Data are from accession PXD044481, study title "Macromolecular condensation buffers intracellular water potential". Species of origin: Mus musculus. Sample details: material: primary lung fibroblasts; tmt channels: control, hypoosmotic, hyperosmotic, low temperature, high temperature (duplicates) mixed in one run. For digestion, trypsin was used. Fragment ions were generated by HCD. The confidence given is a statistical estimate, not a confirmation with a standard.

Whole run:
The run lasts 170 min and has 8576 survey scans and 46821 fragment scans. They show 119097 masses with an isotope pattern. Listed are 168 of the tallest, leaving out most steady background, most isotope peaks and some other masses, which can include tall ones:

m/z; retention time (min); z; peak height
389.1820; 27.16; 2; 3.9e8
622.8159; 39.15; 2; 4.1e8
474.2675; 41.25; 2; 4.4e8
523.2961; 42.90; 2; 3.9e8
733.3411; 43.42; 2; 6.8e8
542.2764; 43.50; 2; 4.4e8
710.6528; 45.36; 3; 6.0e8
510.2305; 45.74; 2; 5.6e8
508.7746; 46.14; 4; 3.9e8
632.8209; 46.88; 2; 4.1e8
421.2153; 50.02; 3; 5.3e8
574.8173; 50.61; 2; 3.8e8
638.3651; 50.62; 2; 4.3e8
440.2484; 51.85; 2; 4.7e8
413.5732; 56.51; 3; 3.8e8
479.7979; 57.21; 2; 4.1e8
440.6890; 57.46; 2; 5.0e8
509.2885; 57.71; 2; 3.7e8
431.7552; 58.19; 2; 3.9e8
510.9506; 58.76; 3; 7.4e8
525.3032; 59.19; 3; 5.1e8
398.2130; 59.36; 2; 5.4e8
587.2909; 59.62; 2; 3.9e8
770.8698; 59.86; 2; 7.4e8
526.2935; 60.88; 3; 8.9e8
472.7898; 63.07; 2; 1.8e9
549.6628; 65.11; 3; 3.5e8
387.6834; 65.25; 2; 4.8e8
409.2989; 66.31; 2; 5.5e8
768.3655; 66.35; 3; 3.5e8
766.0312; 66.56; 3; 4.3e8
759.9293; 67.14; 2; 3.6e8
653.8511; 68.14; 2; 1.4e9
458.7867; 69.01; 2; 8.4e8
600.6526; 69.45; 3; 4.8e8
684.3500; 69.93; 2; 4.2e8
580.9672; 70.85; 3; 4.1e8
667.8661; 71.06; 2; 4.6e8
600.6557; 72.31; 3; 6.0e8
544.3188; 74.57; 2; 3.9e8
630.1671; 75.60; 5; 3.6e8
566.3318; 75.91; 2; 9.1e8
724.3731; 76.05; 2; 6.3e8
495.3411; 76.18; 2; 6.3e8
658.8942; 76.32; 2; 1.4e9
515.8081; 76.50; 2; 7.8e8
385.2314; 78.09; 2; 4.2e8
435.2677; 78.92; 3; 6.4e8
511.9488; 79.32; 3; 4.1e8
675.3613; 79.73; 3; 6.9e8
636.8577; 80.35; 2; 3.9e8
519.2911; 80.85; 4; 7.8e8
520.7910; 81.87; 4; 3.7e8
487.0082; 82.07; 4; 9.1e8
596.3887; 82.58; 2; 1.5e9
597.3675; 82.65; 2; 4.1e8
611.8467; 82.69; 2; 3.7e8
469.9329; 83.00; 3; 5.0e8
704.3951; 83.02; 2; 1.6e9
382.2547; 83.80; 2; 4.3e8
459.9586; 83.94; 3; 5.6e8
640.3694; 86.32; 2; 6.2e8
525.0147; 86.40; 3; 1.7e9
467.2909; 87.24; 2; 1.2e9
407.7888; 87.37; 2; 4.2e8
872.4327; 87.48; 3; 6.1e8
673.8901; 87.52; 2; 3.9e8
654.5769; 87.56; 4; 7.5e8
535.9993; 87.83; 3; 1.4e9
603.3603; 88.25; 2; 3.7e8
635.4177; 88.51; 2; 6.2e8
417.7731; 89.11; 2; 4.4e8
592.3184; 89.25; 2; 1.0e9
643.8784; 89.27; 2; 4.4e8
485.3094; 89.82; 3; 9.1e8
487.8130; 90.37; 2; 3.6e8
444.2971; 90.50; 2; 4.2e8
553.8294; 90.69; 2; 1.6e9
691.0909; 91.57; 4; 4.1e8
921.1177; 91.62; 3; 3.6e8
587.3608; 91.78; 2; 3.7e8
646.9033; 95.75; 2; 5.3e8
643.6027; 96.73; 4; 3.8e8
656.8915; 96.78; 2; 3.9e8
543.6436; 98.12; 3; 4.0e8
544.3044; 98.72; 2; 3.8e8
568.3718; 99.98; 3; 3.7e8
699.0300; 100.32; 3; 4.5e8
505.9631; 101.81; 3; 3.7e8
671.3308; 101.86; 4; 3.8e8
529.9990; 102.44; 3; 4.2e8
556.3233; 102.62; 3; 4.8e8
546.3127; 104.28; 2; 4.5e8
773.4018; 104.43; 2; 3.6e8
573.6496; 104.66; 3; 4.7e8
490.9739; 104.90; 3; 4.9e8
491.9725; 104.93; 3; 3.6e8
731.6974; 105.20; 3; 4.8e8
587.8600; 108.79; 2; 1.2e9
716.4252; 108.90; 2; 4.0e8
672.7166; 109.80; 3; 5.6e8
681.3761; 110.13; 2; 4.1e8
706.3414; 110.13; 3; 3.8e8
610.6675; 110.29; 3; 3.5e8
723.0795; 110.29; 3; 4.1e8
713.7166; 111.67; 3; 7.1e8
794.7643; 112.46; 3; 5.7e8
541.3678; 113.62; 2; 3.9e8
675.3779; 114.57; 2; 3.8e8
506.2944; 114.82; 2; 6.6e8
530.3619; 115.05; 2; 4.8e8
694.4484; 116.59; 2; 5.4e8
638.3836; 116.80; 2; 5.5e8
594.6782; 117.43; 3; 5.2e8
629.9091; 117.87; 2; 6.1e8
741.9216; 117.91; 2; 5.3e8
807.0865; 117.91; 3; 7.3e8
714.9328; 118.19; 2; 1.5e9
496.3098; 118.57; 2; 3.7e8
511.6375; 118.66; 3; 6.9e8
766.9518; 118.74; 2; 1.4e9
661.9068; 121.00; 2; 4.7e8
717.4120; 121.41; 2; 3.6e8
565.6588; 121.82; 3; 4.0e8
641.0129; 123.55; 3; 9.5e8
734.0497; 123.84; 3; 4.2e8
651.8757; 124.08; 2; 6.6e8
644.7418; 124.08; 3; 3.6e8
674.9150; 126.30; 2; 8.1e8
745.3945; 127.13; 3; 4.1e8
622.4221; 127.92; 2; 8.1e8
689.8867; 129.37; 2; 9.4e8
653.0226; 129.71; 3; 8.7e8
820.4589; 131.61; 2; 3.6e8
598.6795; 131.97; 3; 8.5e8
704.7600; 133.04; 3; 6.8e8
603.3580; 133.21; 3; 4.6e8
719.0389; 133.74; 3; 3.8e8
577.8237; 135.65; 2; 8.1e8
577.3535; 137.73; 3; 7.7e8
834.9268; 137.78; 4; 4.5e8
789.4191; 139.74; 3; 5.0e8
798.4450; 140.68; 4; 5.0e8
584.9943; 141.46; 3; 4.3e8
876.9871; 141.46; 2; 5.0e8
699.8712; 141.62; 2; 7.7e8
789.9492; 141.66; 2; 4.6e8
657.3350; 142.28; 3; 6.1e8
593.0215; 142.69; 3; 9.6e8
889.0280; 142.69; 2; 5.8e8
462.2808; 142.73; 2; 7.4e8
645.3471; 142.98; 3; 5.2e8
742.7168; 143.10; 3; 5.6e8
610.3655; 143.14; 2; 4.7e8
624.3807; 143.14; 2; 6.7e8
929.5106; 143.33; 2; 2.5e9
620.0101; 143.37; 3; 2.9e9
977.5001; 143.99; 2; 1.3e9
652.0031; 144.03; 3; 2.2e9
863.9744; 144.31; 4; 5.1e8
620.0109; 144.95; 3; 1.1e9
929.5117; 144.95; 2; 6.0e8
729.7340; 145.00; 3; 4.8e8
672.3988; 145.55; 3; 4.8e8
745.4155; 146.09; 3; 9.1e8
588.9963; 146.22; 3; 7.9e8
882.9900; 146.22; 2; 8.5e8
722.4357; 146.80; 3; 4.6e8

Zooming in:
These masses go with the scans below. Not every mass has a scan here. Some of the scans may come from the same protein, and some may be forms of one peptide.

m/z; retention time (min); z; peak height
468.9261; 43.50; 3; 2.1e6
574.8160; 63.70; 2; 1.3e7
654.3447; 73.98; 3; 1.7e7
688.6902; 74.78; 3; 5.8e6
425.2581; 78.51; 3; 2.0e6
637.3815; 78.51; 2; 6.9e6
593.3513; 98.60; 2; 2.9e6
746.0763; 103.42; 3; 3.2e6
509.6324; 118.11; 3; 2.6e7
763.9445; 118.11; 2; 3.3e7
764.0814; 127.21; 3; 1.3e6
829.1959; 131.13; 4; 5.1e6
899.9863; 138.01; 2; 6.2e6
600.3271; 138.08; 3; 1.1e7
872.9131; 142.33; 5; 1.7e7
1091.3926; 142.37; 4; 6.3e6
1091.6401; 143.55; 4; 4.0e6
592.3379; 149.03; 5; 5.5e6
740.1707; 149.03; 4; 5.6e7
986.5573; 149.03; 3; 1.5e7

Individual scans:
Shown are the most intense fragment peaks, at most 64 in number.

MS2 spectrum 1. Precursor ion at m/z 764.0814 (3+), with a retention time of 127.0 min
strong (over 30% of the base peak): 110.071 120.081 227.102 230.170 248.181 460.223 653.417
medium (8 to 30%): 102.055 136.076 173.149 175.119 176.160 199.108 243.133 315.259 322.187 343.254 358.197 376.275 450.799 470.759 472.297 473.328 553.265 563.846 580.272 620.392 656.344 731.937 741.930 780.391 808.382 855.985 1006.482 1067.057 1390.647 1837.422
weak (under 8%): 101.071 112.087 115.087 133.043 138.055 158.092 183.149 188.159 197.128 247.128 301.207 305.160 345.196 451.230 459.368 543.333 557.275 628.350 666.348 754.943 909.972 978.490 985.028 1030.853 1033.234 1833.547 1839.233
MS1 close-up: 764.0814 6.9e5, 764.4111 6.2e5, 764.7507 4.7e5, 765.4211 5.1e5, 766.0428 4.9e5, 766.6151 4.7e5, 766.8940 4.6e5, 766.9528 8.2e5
Candidates:
  [TMT6plex]-LEAK[TMT6plex]PELQDLDEEFR, secure, 99%
Assignments:
101.071	immonium Q
102.055	immonium E
112.087	immonium R-NH3
120.081	immonium F
158.092	y1-NH3
175.119	y1
230.170	tag ion
305.160	y2-NH3
315.259	a1
322.187	y2
343.254	b1
450.799	b4++
451.230	y3
472.297	b2
543.333	b3
563.846	b6++
580.272	y4
620.392	b7++
741.930	b9++
808.382	y6
855.985	b11++
909.972	y13++
985.028	b13++
1390.647	y11

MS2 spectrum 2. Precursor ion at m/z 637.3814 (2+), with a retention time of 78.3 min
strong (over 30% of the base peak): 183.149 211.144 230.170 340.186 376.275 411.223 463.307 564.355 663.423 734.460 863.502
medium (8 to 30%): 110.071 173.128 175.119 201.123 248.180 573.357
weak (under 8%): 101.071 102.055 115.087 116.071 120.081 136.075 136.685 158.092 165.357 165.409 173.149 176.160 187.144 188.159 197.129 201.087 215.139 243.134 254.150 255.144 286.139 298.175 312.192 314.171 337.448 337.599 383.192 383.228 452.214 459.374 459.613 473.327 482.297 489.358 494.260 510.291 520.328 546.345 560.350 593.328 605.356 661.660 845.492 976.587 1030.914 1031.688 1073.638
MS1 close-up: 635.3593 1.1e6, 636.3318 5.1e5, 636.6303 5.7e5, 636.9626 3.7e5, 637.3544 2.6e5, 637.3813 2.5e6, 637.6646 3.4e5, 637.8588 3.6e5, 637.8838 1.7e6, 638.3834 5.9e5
Candidates:
  TVPIEAVTSK[TMT6plex], secure, 99%
Assignments:
102.055	immonium E
173.128	a2
183.149	int(PI-CO)
197.129	int(VP)
201.087	int(EA)
201.123	b2
211.144	int(PI)
215.139	int(IE-CO)
230.170	tag ion
243.134	int(IE)
298.175	b3
314.171	int(IEA)
340.186	int(PIE)
376.275	y1
411.223	int(PIEA)
463.307	y2
510.291	int(PIEAV)
546.345	y3-H2O
564.355	y3
593.328	b6-H2O
663.423	y4
734.460	y5
845.492	y6-H2O
863.502	y6
976.587	y7
1073.638	y8

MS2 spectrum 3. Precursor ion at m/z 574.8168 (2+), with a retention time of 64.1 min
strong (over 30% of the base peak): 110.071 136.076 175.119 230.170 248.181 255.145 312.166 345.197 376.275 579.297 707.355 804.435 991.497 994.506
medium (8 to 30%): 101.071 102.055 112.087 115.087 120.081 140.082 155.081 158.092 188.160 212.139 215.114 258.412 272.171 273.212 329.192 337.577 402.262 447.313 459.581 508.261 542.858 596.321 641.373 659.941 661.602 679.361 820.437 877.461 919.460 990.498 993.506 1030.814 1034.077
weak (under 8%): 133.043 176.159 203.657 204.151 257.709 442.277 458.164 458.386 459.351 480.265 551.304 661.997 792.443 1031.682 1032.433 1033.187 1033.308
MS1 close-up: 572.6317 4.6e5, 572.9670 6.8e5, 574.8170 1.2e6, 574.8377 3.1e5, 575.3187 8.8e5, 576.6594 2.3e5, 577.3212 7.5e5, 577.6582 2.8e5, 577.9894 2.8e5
Candidates:
  [TMT6plex]-DYAQLGPR, secure, 99%
Assignments:
101.071	immonium Q
112.087	immonium R-NH3
136.076	immonium Y
158.092	y1-NH3
175.119	y1
230.170	tag ion
255.145	y2-NH3
272.171	y2
312.166	y3-NH3
329.192	y3
345.197	b1
442.277	y4
480.265	a2
508.261	b2
551.304	a3
579.297	b3
641.373	y6
679.361	a4
707.355	b4
792.443	a5
804.435	y7
820.437	b5
877.461	b6

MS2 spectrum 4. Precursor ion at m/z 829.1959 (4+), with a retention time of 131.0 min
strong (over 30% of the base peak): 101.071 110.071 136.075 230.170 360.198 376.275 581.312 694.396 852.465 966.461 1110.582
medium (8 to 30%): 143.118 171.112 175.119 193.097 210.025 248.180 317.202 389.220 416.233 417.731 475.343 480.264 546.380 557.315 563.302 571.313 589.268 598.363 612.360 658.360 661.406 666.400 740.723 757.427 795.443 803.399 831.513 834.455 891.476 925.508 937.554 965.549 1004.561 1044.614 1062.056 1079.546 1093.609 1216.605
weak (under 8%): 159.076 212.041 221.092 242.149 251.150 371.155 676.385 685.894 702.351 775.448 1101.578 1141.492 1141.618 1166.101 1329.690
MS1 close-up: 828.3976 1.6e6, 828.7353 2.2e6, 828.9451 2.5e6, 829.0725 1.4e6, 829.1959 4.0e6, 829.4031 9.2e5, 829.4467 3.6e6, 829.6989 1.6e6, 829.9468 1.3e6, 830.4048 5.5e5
Candidates:
  [TMT6plex]-SYTITGLQPGTDYK[TMT6plex]IHLYTLNDNAR selected as M+1, secure, 99%
Assignments:
101.071	immonium Q
110.071	immonium H
136.075	immonium Y
143.118	int(GL-CO)
159.076	int(TG)
171.112	int(GL)
175.119	y1
230.170	tag ion
242.149	int(LQ)
251.150	int(IH)
317.202	b1
360.198	y3
371.155	int(PGTD)
480.264	b2
563.302	b3-H2O
581.312	b3
589.268	y5
666.400	a4
676.385	b4-H2O
694.396	b4
702.351	y6
740.723	y17+++
795.443	b5
803.399	y7
834.455	b6-H2O
852.465	b6
891.476	int(PGTDYK[TMT6plex])
925.508	y13++
937.554	a7
965.549	b7
966.461	y8
1062.056	y16++
1079.546	y9
1093.609	b8
1101.578	y17-H2O++
1110.582	y17++
1166.101	y18-NH3++
1216.605	y10
1329.690	y11

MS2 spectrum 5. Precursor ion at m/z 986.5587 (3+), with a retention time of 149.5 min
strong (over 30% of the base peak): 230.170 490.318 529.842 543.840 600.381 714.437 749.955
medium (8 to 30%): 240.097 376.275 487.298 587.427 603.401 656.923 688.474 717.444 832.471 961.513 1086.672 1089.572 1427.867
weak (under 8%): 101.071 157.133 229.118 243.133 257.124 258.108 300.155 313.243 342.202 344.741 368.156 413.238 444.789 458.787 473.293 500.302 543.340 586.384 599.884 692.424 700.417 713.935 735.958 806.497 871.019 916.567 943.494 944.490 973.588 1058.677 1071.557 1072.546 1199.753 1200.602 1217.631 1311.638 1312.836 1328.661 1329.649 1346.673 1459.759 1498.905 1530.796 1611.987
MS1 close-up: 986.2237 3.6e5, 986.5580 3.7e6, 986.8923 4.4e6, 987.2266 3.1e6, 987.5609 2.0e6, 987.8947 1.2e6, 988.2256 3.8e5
Candidates:
  [TMT6plex]-K[TMT6plex]TPMGIILDALEQQEDNINK[TMT6plex], secure, 99%
Assignments:
101.071	immonium Q
229.118	int(LD)
230.170	tag ion
240.097	int(EQ-H2O)
243.133	int(LE)
257.124	int(QQ)
258.108	int(EQ)
300.155	int(LDA)
342.202	int(ILD)
344.741	b2++
376.275	y1
413.238	int(ILDA)
458.787	b4++
473.293	y2-NH3
487.298	b5++
490.318	y2
543.840	b6++
587.427	b1
600.381	b7++
603.401	y3
656.923	b8++
688.474	b2
700.417	y4-NH3
714.437	b9++
717.444	y4
749.955	b10++
806.497	b11++
832.471	y5
871.019	b12++
916.567	b4
943.494	y6-H2O
944.490	y6-NH3
961.513	y6
973.588	b5
1058.677	a6
1071.557	y7-H2O
1072.546	y7-NH3
1086.672	b6
1089.572	y7
1199.753	b7
1200.602	y8-NH3
1217.631	y8
1312.836	b8
1328.661	y9-H2O
1329.649	y9-NH3
1346.673	y9
1427.867	b9
1459.759	y10
1498.905	b10
1530.796	y11
1611.987	b11

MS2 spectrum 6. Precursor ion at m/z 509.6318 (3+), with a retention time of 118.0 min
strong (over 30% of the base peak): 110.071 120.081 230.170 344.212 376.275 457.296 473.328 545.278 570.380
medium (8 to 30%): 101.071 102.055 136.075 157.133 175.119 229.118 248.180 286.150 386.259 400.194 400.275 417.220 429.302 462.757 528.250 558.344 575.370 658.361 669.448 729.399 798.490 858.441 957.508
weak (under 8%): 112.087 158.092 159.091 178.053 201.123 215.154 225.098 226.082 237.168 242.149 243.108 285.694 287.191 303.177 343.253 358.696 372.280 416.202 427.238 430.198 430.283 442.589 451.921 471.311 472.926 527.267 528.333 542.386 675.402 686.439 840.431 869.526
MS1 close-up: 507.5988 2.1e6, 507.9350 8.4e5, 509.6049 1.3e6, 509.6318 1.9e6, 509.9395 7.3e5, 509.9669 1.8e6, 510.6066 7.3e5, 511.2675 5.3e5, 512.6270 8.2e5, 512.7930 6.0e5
Candidates:
  [TMT6plex]-NIIVEALQNQR, secure, 99%
Assignments:
101.071	immonium Q
102.055	immonium E
112.087	immonium R-NH3
158.092	y1-NH3
175.119	y1
201.123	int(VE-CO)
229.118	int(VE)
230.170	tag ion
242.149	int(LQ)
243.108	int(QN)
286.150	y2-NH3
303.177	y2
344.212	b1
400.194	y3-NH3
417.220	y3
429.302	a2
457.296	b2
527.267	y4-H2O
528.250	y4-NH3
542.386	a3
545.278	y4
570.380	b3
658.361	y5
669.448	b4
729.399	y6
798.490	b5
840.431	y7-H2O
858.441	y7
869.526	b6
957.508	y8

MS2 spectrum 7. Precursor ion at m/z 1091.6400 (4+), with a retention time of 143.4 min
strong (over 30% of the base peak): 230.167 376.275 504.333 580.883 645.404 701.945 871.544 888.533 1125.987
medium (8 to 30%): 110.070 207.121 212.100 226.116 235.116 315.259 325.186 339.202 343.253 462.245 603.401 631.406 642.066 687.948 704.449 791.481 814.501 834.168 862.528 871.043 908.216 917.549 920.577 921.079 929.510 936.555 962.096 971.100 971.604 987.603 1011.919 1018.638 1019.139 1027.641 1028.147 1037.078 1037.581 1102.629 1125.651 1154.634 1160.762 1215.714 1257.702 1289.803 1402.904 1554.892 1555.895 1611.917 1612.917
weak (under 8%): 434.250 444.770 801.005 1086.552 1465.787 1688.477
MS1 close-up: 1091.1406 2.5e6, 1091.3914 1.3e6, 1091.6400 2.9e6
Candidates:
  [TMT6plex]-K[TMT6plex]K[TMT6plex]TDELPQLVTLPHPNLHGPEILDVPSTVQK[TMT6plex] selected as M+3, favoured, 70%
  [TMT6plex]-K[TMT6plex]K[TMT6plex]TDELPQLVTLPHPN[Deamidated]LHGPEILDVPSTVQK[TMT6plex] selected as M+2, outside chance, 30%
The 1 Da shift has two readings: isotope or deamidation.
Assignments under the best match:
110.070	immonium H
207.121	int(PH-CO)
212.100	int(PN)
230.167	tag ion
235.116	int(PH)
325.186	int(PNL)
339.202	int(LPQ)
376.275	y1
444.770	y6++
462.245	int(HPNL)
504.333	y2
580.883	b4++
603.401	y3
645.404	b5++
701.945	b6++
704.449	y4
791.481	y5
814.501	b8++
862.528	b9-NH3++
871.043	b9++
871.544	b9++ M+1
888.533	y6
920.577	b10++
921.079	b10++ M+1
962.096	b11-H2O++
971.100	b11++
971.604	b11++ M+1
987.603	y7
1018.638	b12-H2O++
1019.139	b12-NH3++
1027.641	b12++
1028.147	b12++ M+1
1037.078	y17++
1037.581	y17++ M+1
1102.629	y8
1160.762	b4
1215.714	y9
1289.803	b5
1554.892	y12
1555.895	y12 M+1
1611.917	y13
1612.917	y13 M+1

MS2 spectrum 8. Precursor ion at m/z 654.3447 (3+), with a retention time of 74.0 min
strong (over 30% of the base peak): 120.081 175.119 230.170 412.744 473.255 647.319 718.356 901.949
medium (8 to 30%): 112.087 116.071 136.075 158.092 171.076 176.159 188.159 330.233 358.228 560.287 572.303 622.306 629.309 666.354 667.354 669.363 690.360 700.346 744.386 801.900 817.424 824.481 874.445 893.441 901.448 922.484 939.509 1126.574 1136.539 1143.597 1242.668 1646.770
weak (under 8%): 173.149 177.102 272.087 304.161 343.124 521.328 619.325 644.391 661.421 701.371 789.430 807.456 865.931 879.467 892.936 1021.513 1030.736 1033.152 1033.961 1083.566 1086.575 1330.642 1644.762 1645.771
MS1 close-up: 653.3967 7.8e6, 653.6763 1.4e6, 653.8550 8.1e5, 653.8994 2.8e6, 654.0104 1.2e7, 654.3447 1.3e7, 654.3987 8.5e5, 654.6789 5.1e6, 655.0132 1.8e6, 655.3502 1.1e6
Candidates:
  [TMT6plex]-QDSSAVGFDYK[TMT6plex]ER selected as M+1, secure, 99%
Assignments:
112.087	immonium R-NH3
120.081	immonium F
136.075	immonium Y
158.092	y1-NH3
175.119	y1
230.170	tag ion
304.161	y2
330.233	a1
358.228	b1
412.744	y4++
473.255	b2
521.328	int(YK[TMT6plex])
560.287	b3
572.303	y7++
619.325	a4
629.309	b4-H2O
644.391	y3-NH3
647.319	b4
661.421	y3
690.360	a5
700.346	b5-H2O
718.356	b5
744.386	y11++
789.430	a6
801.900	y12++
807.456	y4-NH3
817.424	b6
824.481	y4
874.445	b7
922.484	y5-NH3
939.509	y5
1021.513	b8
1086.575	y6
1126.574	y7-NH3
1136.539	b9
1143.597	y7
1242.668	y8

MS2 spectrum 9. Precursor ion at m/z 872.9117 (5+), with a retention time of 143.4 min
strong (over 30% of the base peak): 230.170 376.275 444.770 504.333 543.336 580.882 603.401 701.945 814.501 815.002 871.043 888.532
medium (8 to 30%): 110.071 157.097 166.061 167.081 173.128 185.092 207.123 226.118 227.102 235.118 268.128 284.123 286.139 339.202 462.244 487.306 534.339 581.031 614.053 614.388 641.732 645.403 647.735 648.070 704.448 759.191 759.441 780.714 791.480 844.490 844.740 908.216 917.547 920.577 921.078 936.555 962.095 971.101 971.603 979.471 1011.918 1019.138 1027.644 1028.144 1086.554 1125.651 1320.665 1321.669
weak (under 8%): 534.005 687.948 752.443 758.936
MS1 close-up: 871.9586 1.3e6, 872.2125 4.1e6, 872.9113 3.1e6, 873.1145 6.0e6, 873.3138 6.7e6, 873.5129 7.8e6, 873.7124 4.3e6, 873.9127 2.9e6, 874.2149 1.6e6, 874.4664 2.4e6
Candidates:
  [TMT6plex]-K[TMT6plex]K[TMT6plex]TDELPQLVTLPHPNLHGPEILDVPSTVQK[TMT6plex], probable, 90%
Assignments:
110.071	immonium H
157.097	int(PS-CO)
167.081	int(PS-H2O)
185.092	int(PS)
207.123	int(PH-CO)
226.118	int(PQ)
227.102	int(PE)
230.170	tag ion
235.118	int(PH)
268.128	int(PST-H2O)
284.123	int(GPE)
286.139	int(PST)
339.202	int(LPQ)
376.275	y1
444.770	y6++
462.244	int(HPNL)
487.306	y2-NH3
504.333	y2
543.336	b8+++
580.882	b4++
581.031	b9+++
603.401	y3
614.053	b10+++
614.388	b10+++ M+1
645.403	b5++
647.735	b11+++
648.070	b11+++ M+1
701.945	b6++
704.448	y4
791.480	y5
814.501	b8++
815.002	b8++ M+1
871.043	b9++
888.532	y6
920.577	b10++
921.078	b10++ M+1
962.095	b11-H2O++
971.101	b11++
971.603	b11++ M+1
1027.644	b12++
1028.144	b12++ M+1

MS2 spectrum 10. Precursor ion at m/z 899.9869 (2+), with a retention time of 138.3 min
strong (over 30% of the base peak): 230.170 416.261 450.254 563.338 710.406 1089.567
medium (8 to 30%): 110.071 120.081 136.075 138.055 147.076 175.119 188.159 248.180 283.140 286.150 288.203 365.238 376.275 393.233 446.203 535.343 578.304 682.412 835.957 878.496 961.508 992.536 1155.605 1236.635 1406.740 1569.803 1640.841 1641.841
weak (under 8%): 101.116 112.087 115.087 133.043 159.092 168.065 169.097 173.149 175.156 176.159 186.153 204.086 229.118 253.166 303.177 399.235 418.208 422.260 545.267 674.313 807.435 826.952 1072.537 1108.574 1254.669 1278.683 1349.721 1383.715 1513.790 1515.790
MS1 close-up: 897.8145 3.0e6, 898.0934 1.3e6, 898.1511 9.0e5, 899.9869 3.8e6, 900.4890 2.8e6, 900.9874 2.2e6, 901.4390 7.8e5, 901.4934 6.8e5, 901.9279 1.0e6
Candidates:
  [TMT6plex]-YGLFPANYVELRQ, secure, 99%
Assignments:
112.087	immonium R-NH3
120.081	immonium F
136.075	immonium Y
147.076	y1
169.097	int(PA)
229.118	int(VE)
230.170	tag ion
283.140	int(PAN)
286.150	y2-NH3
303.177	y2
365.238	a1
393.233	b1
399.235	y3-NH3
416.261	y3
422.260	a2
446.203	int(PANY)
450.254	b2
535.343	a3
545.267	int(PANYV)
563.338	b3
674.313	int(PANYVE)
682.412	a4
710.406	b4
807.435	y6
826.952	b12++
878.496	b6
992.536	b7
1072.537	y9-NH3
1089.567	y9
1155.605	b8
1236.635	y10
1254.669	b9
1349.721	y11
1383.715	b10
1406.740	y12

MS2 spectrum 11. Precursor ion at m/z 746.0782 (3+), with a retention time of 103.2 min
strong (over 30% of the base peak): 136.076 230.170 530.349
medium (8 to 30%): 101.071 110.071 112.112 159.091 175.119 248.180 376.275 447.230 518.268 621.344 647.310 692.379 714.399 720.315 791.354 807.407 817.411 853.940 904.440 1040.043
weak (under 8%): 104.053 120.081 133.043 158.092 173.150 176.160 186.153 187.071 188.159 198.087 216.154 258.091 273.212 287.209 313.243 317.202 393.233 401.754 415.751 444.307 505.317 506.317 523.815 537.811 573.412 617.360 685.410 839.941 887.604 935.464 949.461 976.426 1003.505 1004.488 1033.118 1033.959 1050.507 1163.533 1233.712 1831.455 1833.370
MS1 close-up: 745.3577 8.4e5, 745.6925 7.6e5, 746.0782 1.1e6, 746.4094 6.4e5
Candidates:
  [TMT6plex]-SC[Carbamidomethyl]ENAIVC[Carbamidomethyl]WK[TMT6plex]PGK[TMT6plex], secure, 99%
Assignments:
133.043	immonium C(cam)
159.091	immonium W
230.170	tag ion
317.202	b1
376.275	y1
444.307	y4++
530.349	y3
617.360	y6++
720.315	b4
791.354	b5
853.940	b10++
887.604	y4
904.440	b6
1003.505	b7
1163.533	b8
1233.712	y6

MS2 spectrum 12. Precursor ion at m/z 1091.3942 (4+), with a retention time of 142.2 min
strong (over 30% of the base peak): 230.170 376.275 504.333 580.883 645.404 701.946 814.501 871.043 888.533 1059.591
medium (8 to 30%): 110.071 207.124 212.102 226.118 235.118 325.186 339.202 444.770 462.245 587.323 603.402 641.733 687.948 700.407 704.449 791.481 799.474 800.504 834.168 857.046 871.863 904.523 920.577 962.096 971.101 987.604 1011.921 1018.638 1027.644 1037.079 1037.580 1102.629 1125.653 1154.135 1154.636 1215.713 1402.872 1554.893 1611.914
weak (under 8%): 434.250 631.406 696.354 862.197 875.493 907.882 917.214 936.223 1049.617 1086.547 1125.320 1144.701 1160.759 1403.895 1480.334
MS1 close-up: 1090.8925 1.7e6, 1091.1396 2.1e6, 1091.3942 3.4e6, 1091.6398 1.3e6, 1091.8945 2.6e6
Candidates:
  [TMT6plex]-K[TMT6plex]K[TMT6plex]TDELPQLVTLPHPNLHGPEILDVPSTVQK[TMT6plex] selected as M+2, secure, 98%
Assignments:
110.071	immonium H
207.124	int(PH-CO)
212.102	int(PN)
226.118	int(PQ)
230.170	tag ion
235.118	int(PH)
325.186	int(PNL)
339.202	int(LPQ)
376.275	y1
444.770	y6++
462.245	int(HPNL)
504.333	y2
580.883	b4++
603.402	y3
645.404	b5++
696.354	int(PHPNLH)
701.946	b6++
704.449	y4
791.481	y5
814.501	b8++
871.043	b9++
888.533	y6
917.214	b18+++
920.577	b10++
936.223	b19+++
962.096	b11-H2O++
971.101	b11++
987.604	y7
1018.638	b12-H2O++
1027.644	b12++
1037.079	y17++
1037.580	y17++ M+1
1102.629	y8
1125.320	b24+++
1125.653	b24+++ M+1
1144.701	b14++
1154.135	y19++
1154.636	y19++ M+1
1160.759	b4
1215.713	y9
1402.872	b6
1554.893	y12
1611.914	y13

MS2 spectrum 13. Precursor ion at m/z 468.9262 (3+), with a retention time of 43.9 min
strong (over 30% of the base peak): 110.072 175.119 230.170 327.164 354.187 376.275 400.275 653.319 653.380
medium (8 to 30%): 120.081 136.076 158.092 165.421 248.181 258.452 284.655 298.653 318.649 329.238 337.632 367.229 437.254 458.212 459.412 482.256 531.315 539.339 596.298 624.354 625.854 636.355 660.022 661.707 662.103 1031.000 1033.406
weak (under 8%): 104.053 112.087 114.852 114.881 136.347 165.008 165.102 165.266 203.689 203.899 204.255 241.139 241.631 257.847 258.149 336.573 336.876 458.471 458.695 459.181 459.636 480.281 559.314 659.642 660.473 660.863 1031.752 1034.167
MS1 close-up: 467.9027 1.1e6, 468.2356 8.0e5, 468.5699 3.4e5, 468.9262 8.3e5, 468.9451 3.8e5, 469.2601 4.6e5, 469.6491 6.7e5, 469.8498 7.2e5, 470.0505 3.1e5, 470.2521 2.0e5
Candidates:
  [TMT6plex]-HDNGVNYK[TMT6plex], secure, 99%
Assignments:
110.072	immonium H
136.076	immonium Y
230.170	tag ion
241.631	b2++
298.653	b3++
318.649	b4-NH3++
327.164	b4++
367.229	b1
376.275	y1
482.256	b2
539.339	y2
596.298	b3
636.355	y3-NH3
653.319	b4
653.380	y3

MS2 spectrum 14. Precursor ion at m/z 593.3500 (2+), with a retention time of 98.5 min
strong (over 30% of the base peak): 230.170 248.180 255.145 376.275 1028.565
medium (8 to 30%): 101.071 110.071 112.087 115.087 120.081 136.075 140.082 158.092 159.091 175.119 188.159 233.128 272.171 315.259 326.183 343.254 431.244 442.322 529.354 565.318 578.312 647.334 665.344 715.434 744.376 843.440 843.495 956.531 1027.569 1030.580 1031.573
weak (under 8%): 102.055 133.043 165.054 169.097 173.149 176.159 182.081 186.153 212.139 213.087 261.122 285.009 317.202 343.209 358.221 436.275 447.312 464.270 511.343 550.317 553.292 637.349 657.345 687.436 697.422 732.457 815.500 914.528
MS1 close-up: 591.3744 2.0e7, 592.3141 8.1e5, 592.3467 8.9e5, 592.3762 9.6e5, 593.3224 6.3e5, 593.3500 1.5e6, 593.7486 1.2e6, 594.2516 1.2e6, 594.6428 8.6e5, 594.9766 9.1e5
Candidates:
  [TMT6plex]-LVSWQAPR, secure, 99%
Assignments:
101.071	immonium Q
112.087	immonium R-NH3
158.092	y1-NH3
159.091	immonium W
175.119	y1
230.170	tag ion
255.145	y2-NH3
272.171	y2
315.259	a1
326.183	y3-NH3
343.209	y3
343.254	b1
442.322	b2
511.343	b3-H2O
529.354	b3
657.345	y5
687.436	a4
697.422	b4-H2O
715.434	b4
744.376	y6
815.500	a5
843.440	y7
843.495	b5
914.528	b6

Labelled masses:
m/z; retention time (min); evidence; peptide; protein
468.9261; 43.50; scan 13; [TMT6plex]-HDNGVNYK[TMT6plex]; Fn1
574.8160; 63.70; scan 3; [TMT6plex]-DYAQLGPR; Washc5
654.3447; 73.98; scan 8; [TMT6plex]-QDSSAVGFDYK[TMT6plex]ER selected as M+1; Cttn
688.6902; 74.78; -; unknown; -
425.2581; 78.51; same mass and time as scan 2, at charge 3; TVPIEAVTSK[TMT6plex]; Cttn
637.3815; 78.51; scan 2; TVPIEAVTSK[TMT6plex]; Cttn
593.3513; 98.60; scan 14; [TMT6plex]-LVSWQAPR; Fn1
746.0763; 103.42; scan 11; [TMT6plex]-SC[Carbamidomethyl]ENAIVC[Carbamidomethyl]WK[TMT6plex]PGK[TMT6plex]; Eed
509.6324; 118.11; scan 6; [TMT6plex]-NIIVEALQNQR; Fn1
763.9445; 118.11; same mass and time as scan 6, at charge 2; [TMT6plex]-NIIVEALQNQR; Fn1
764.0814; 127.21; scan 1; [TMT6plex]-LEAK[TMT6plex]PELQDLDEEFR; Washc5
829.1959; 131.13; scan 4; [TMT6plex]-SYTITGLQPGTDYK[TMT6plex]IHLYTLNDNAR selected as M+1; Fn1
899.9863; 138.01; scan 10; [TMT6plex]-YGLFPANYVELRQ; Cttn
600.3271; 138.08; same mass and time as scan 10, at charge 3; [TMT6plex]-YGLFPANYVELRQ; Cttn
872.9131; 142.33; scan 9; [TMT6plex]-K[TMT6plex]K[TMT6plex]TDELPQLVTLPHPNLHGPEILDVPSTVQK[TMT6plex]; Fn1
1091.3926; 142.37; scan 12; [TMT6plex]-K[TMT6plex]K[TMT6plex]TDELPQLVTLPHPNLHGPEILDVPSTVQK[TMT6plex] selected as M+2; Fn1
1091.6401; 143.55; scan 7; [TMT6plex]-K[TMT6plex]K[TMT6plex]TDELPQLVTLPHPNLHGPEILDVPSTVQK[TMT6plex] selected as M+3 (uncertain); Fn1
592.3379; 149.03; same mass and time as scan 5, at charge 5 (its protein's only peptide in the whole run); [TMT6plex]-K[TMT6plex]TPMGIILDALEQQEDNINK[TMT6plex]; Arl6ip5 (rests on one peptide)
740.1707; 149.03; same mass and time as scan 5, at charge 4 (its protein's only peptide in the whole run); [TMT6plex]-K[TMT6plex]TPMGIILDALEQQEDNINK[TMT6plex]; Arl6ip5 (rests on one peptide)
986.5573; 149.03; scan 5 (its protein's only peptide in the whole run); [TMT6plex]-K[TMT6plex]TPMGIILDALEQQEDNINK[TMT6plex]; Arl6ip5 (rests on one peptide)

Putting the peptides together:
- Scans 1 and 3: 2 peptides of WASH complex subunit 5 (Washc5, Q8C2E7). These scans cover residues 71-85 and 663-670 of its 1159 residues.
- Scans 2, 8 and 10: 3 peptides of Src substrate cortactin (Cttn, Q60598). These scans cover residues 280-292, 337-346 and 534-546 of its 546 residues.
- Scans 4, 6, 7, 9, 12, 13 and 14: 5 peptides of Fibronectin (Fn1, P11276). These scans cover residues 1957-1981, 2010-2017, 2079-2109, 2259-2269 and 2342-2349 of its 2477 residues.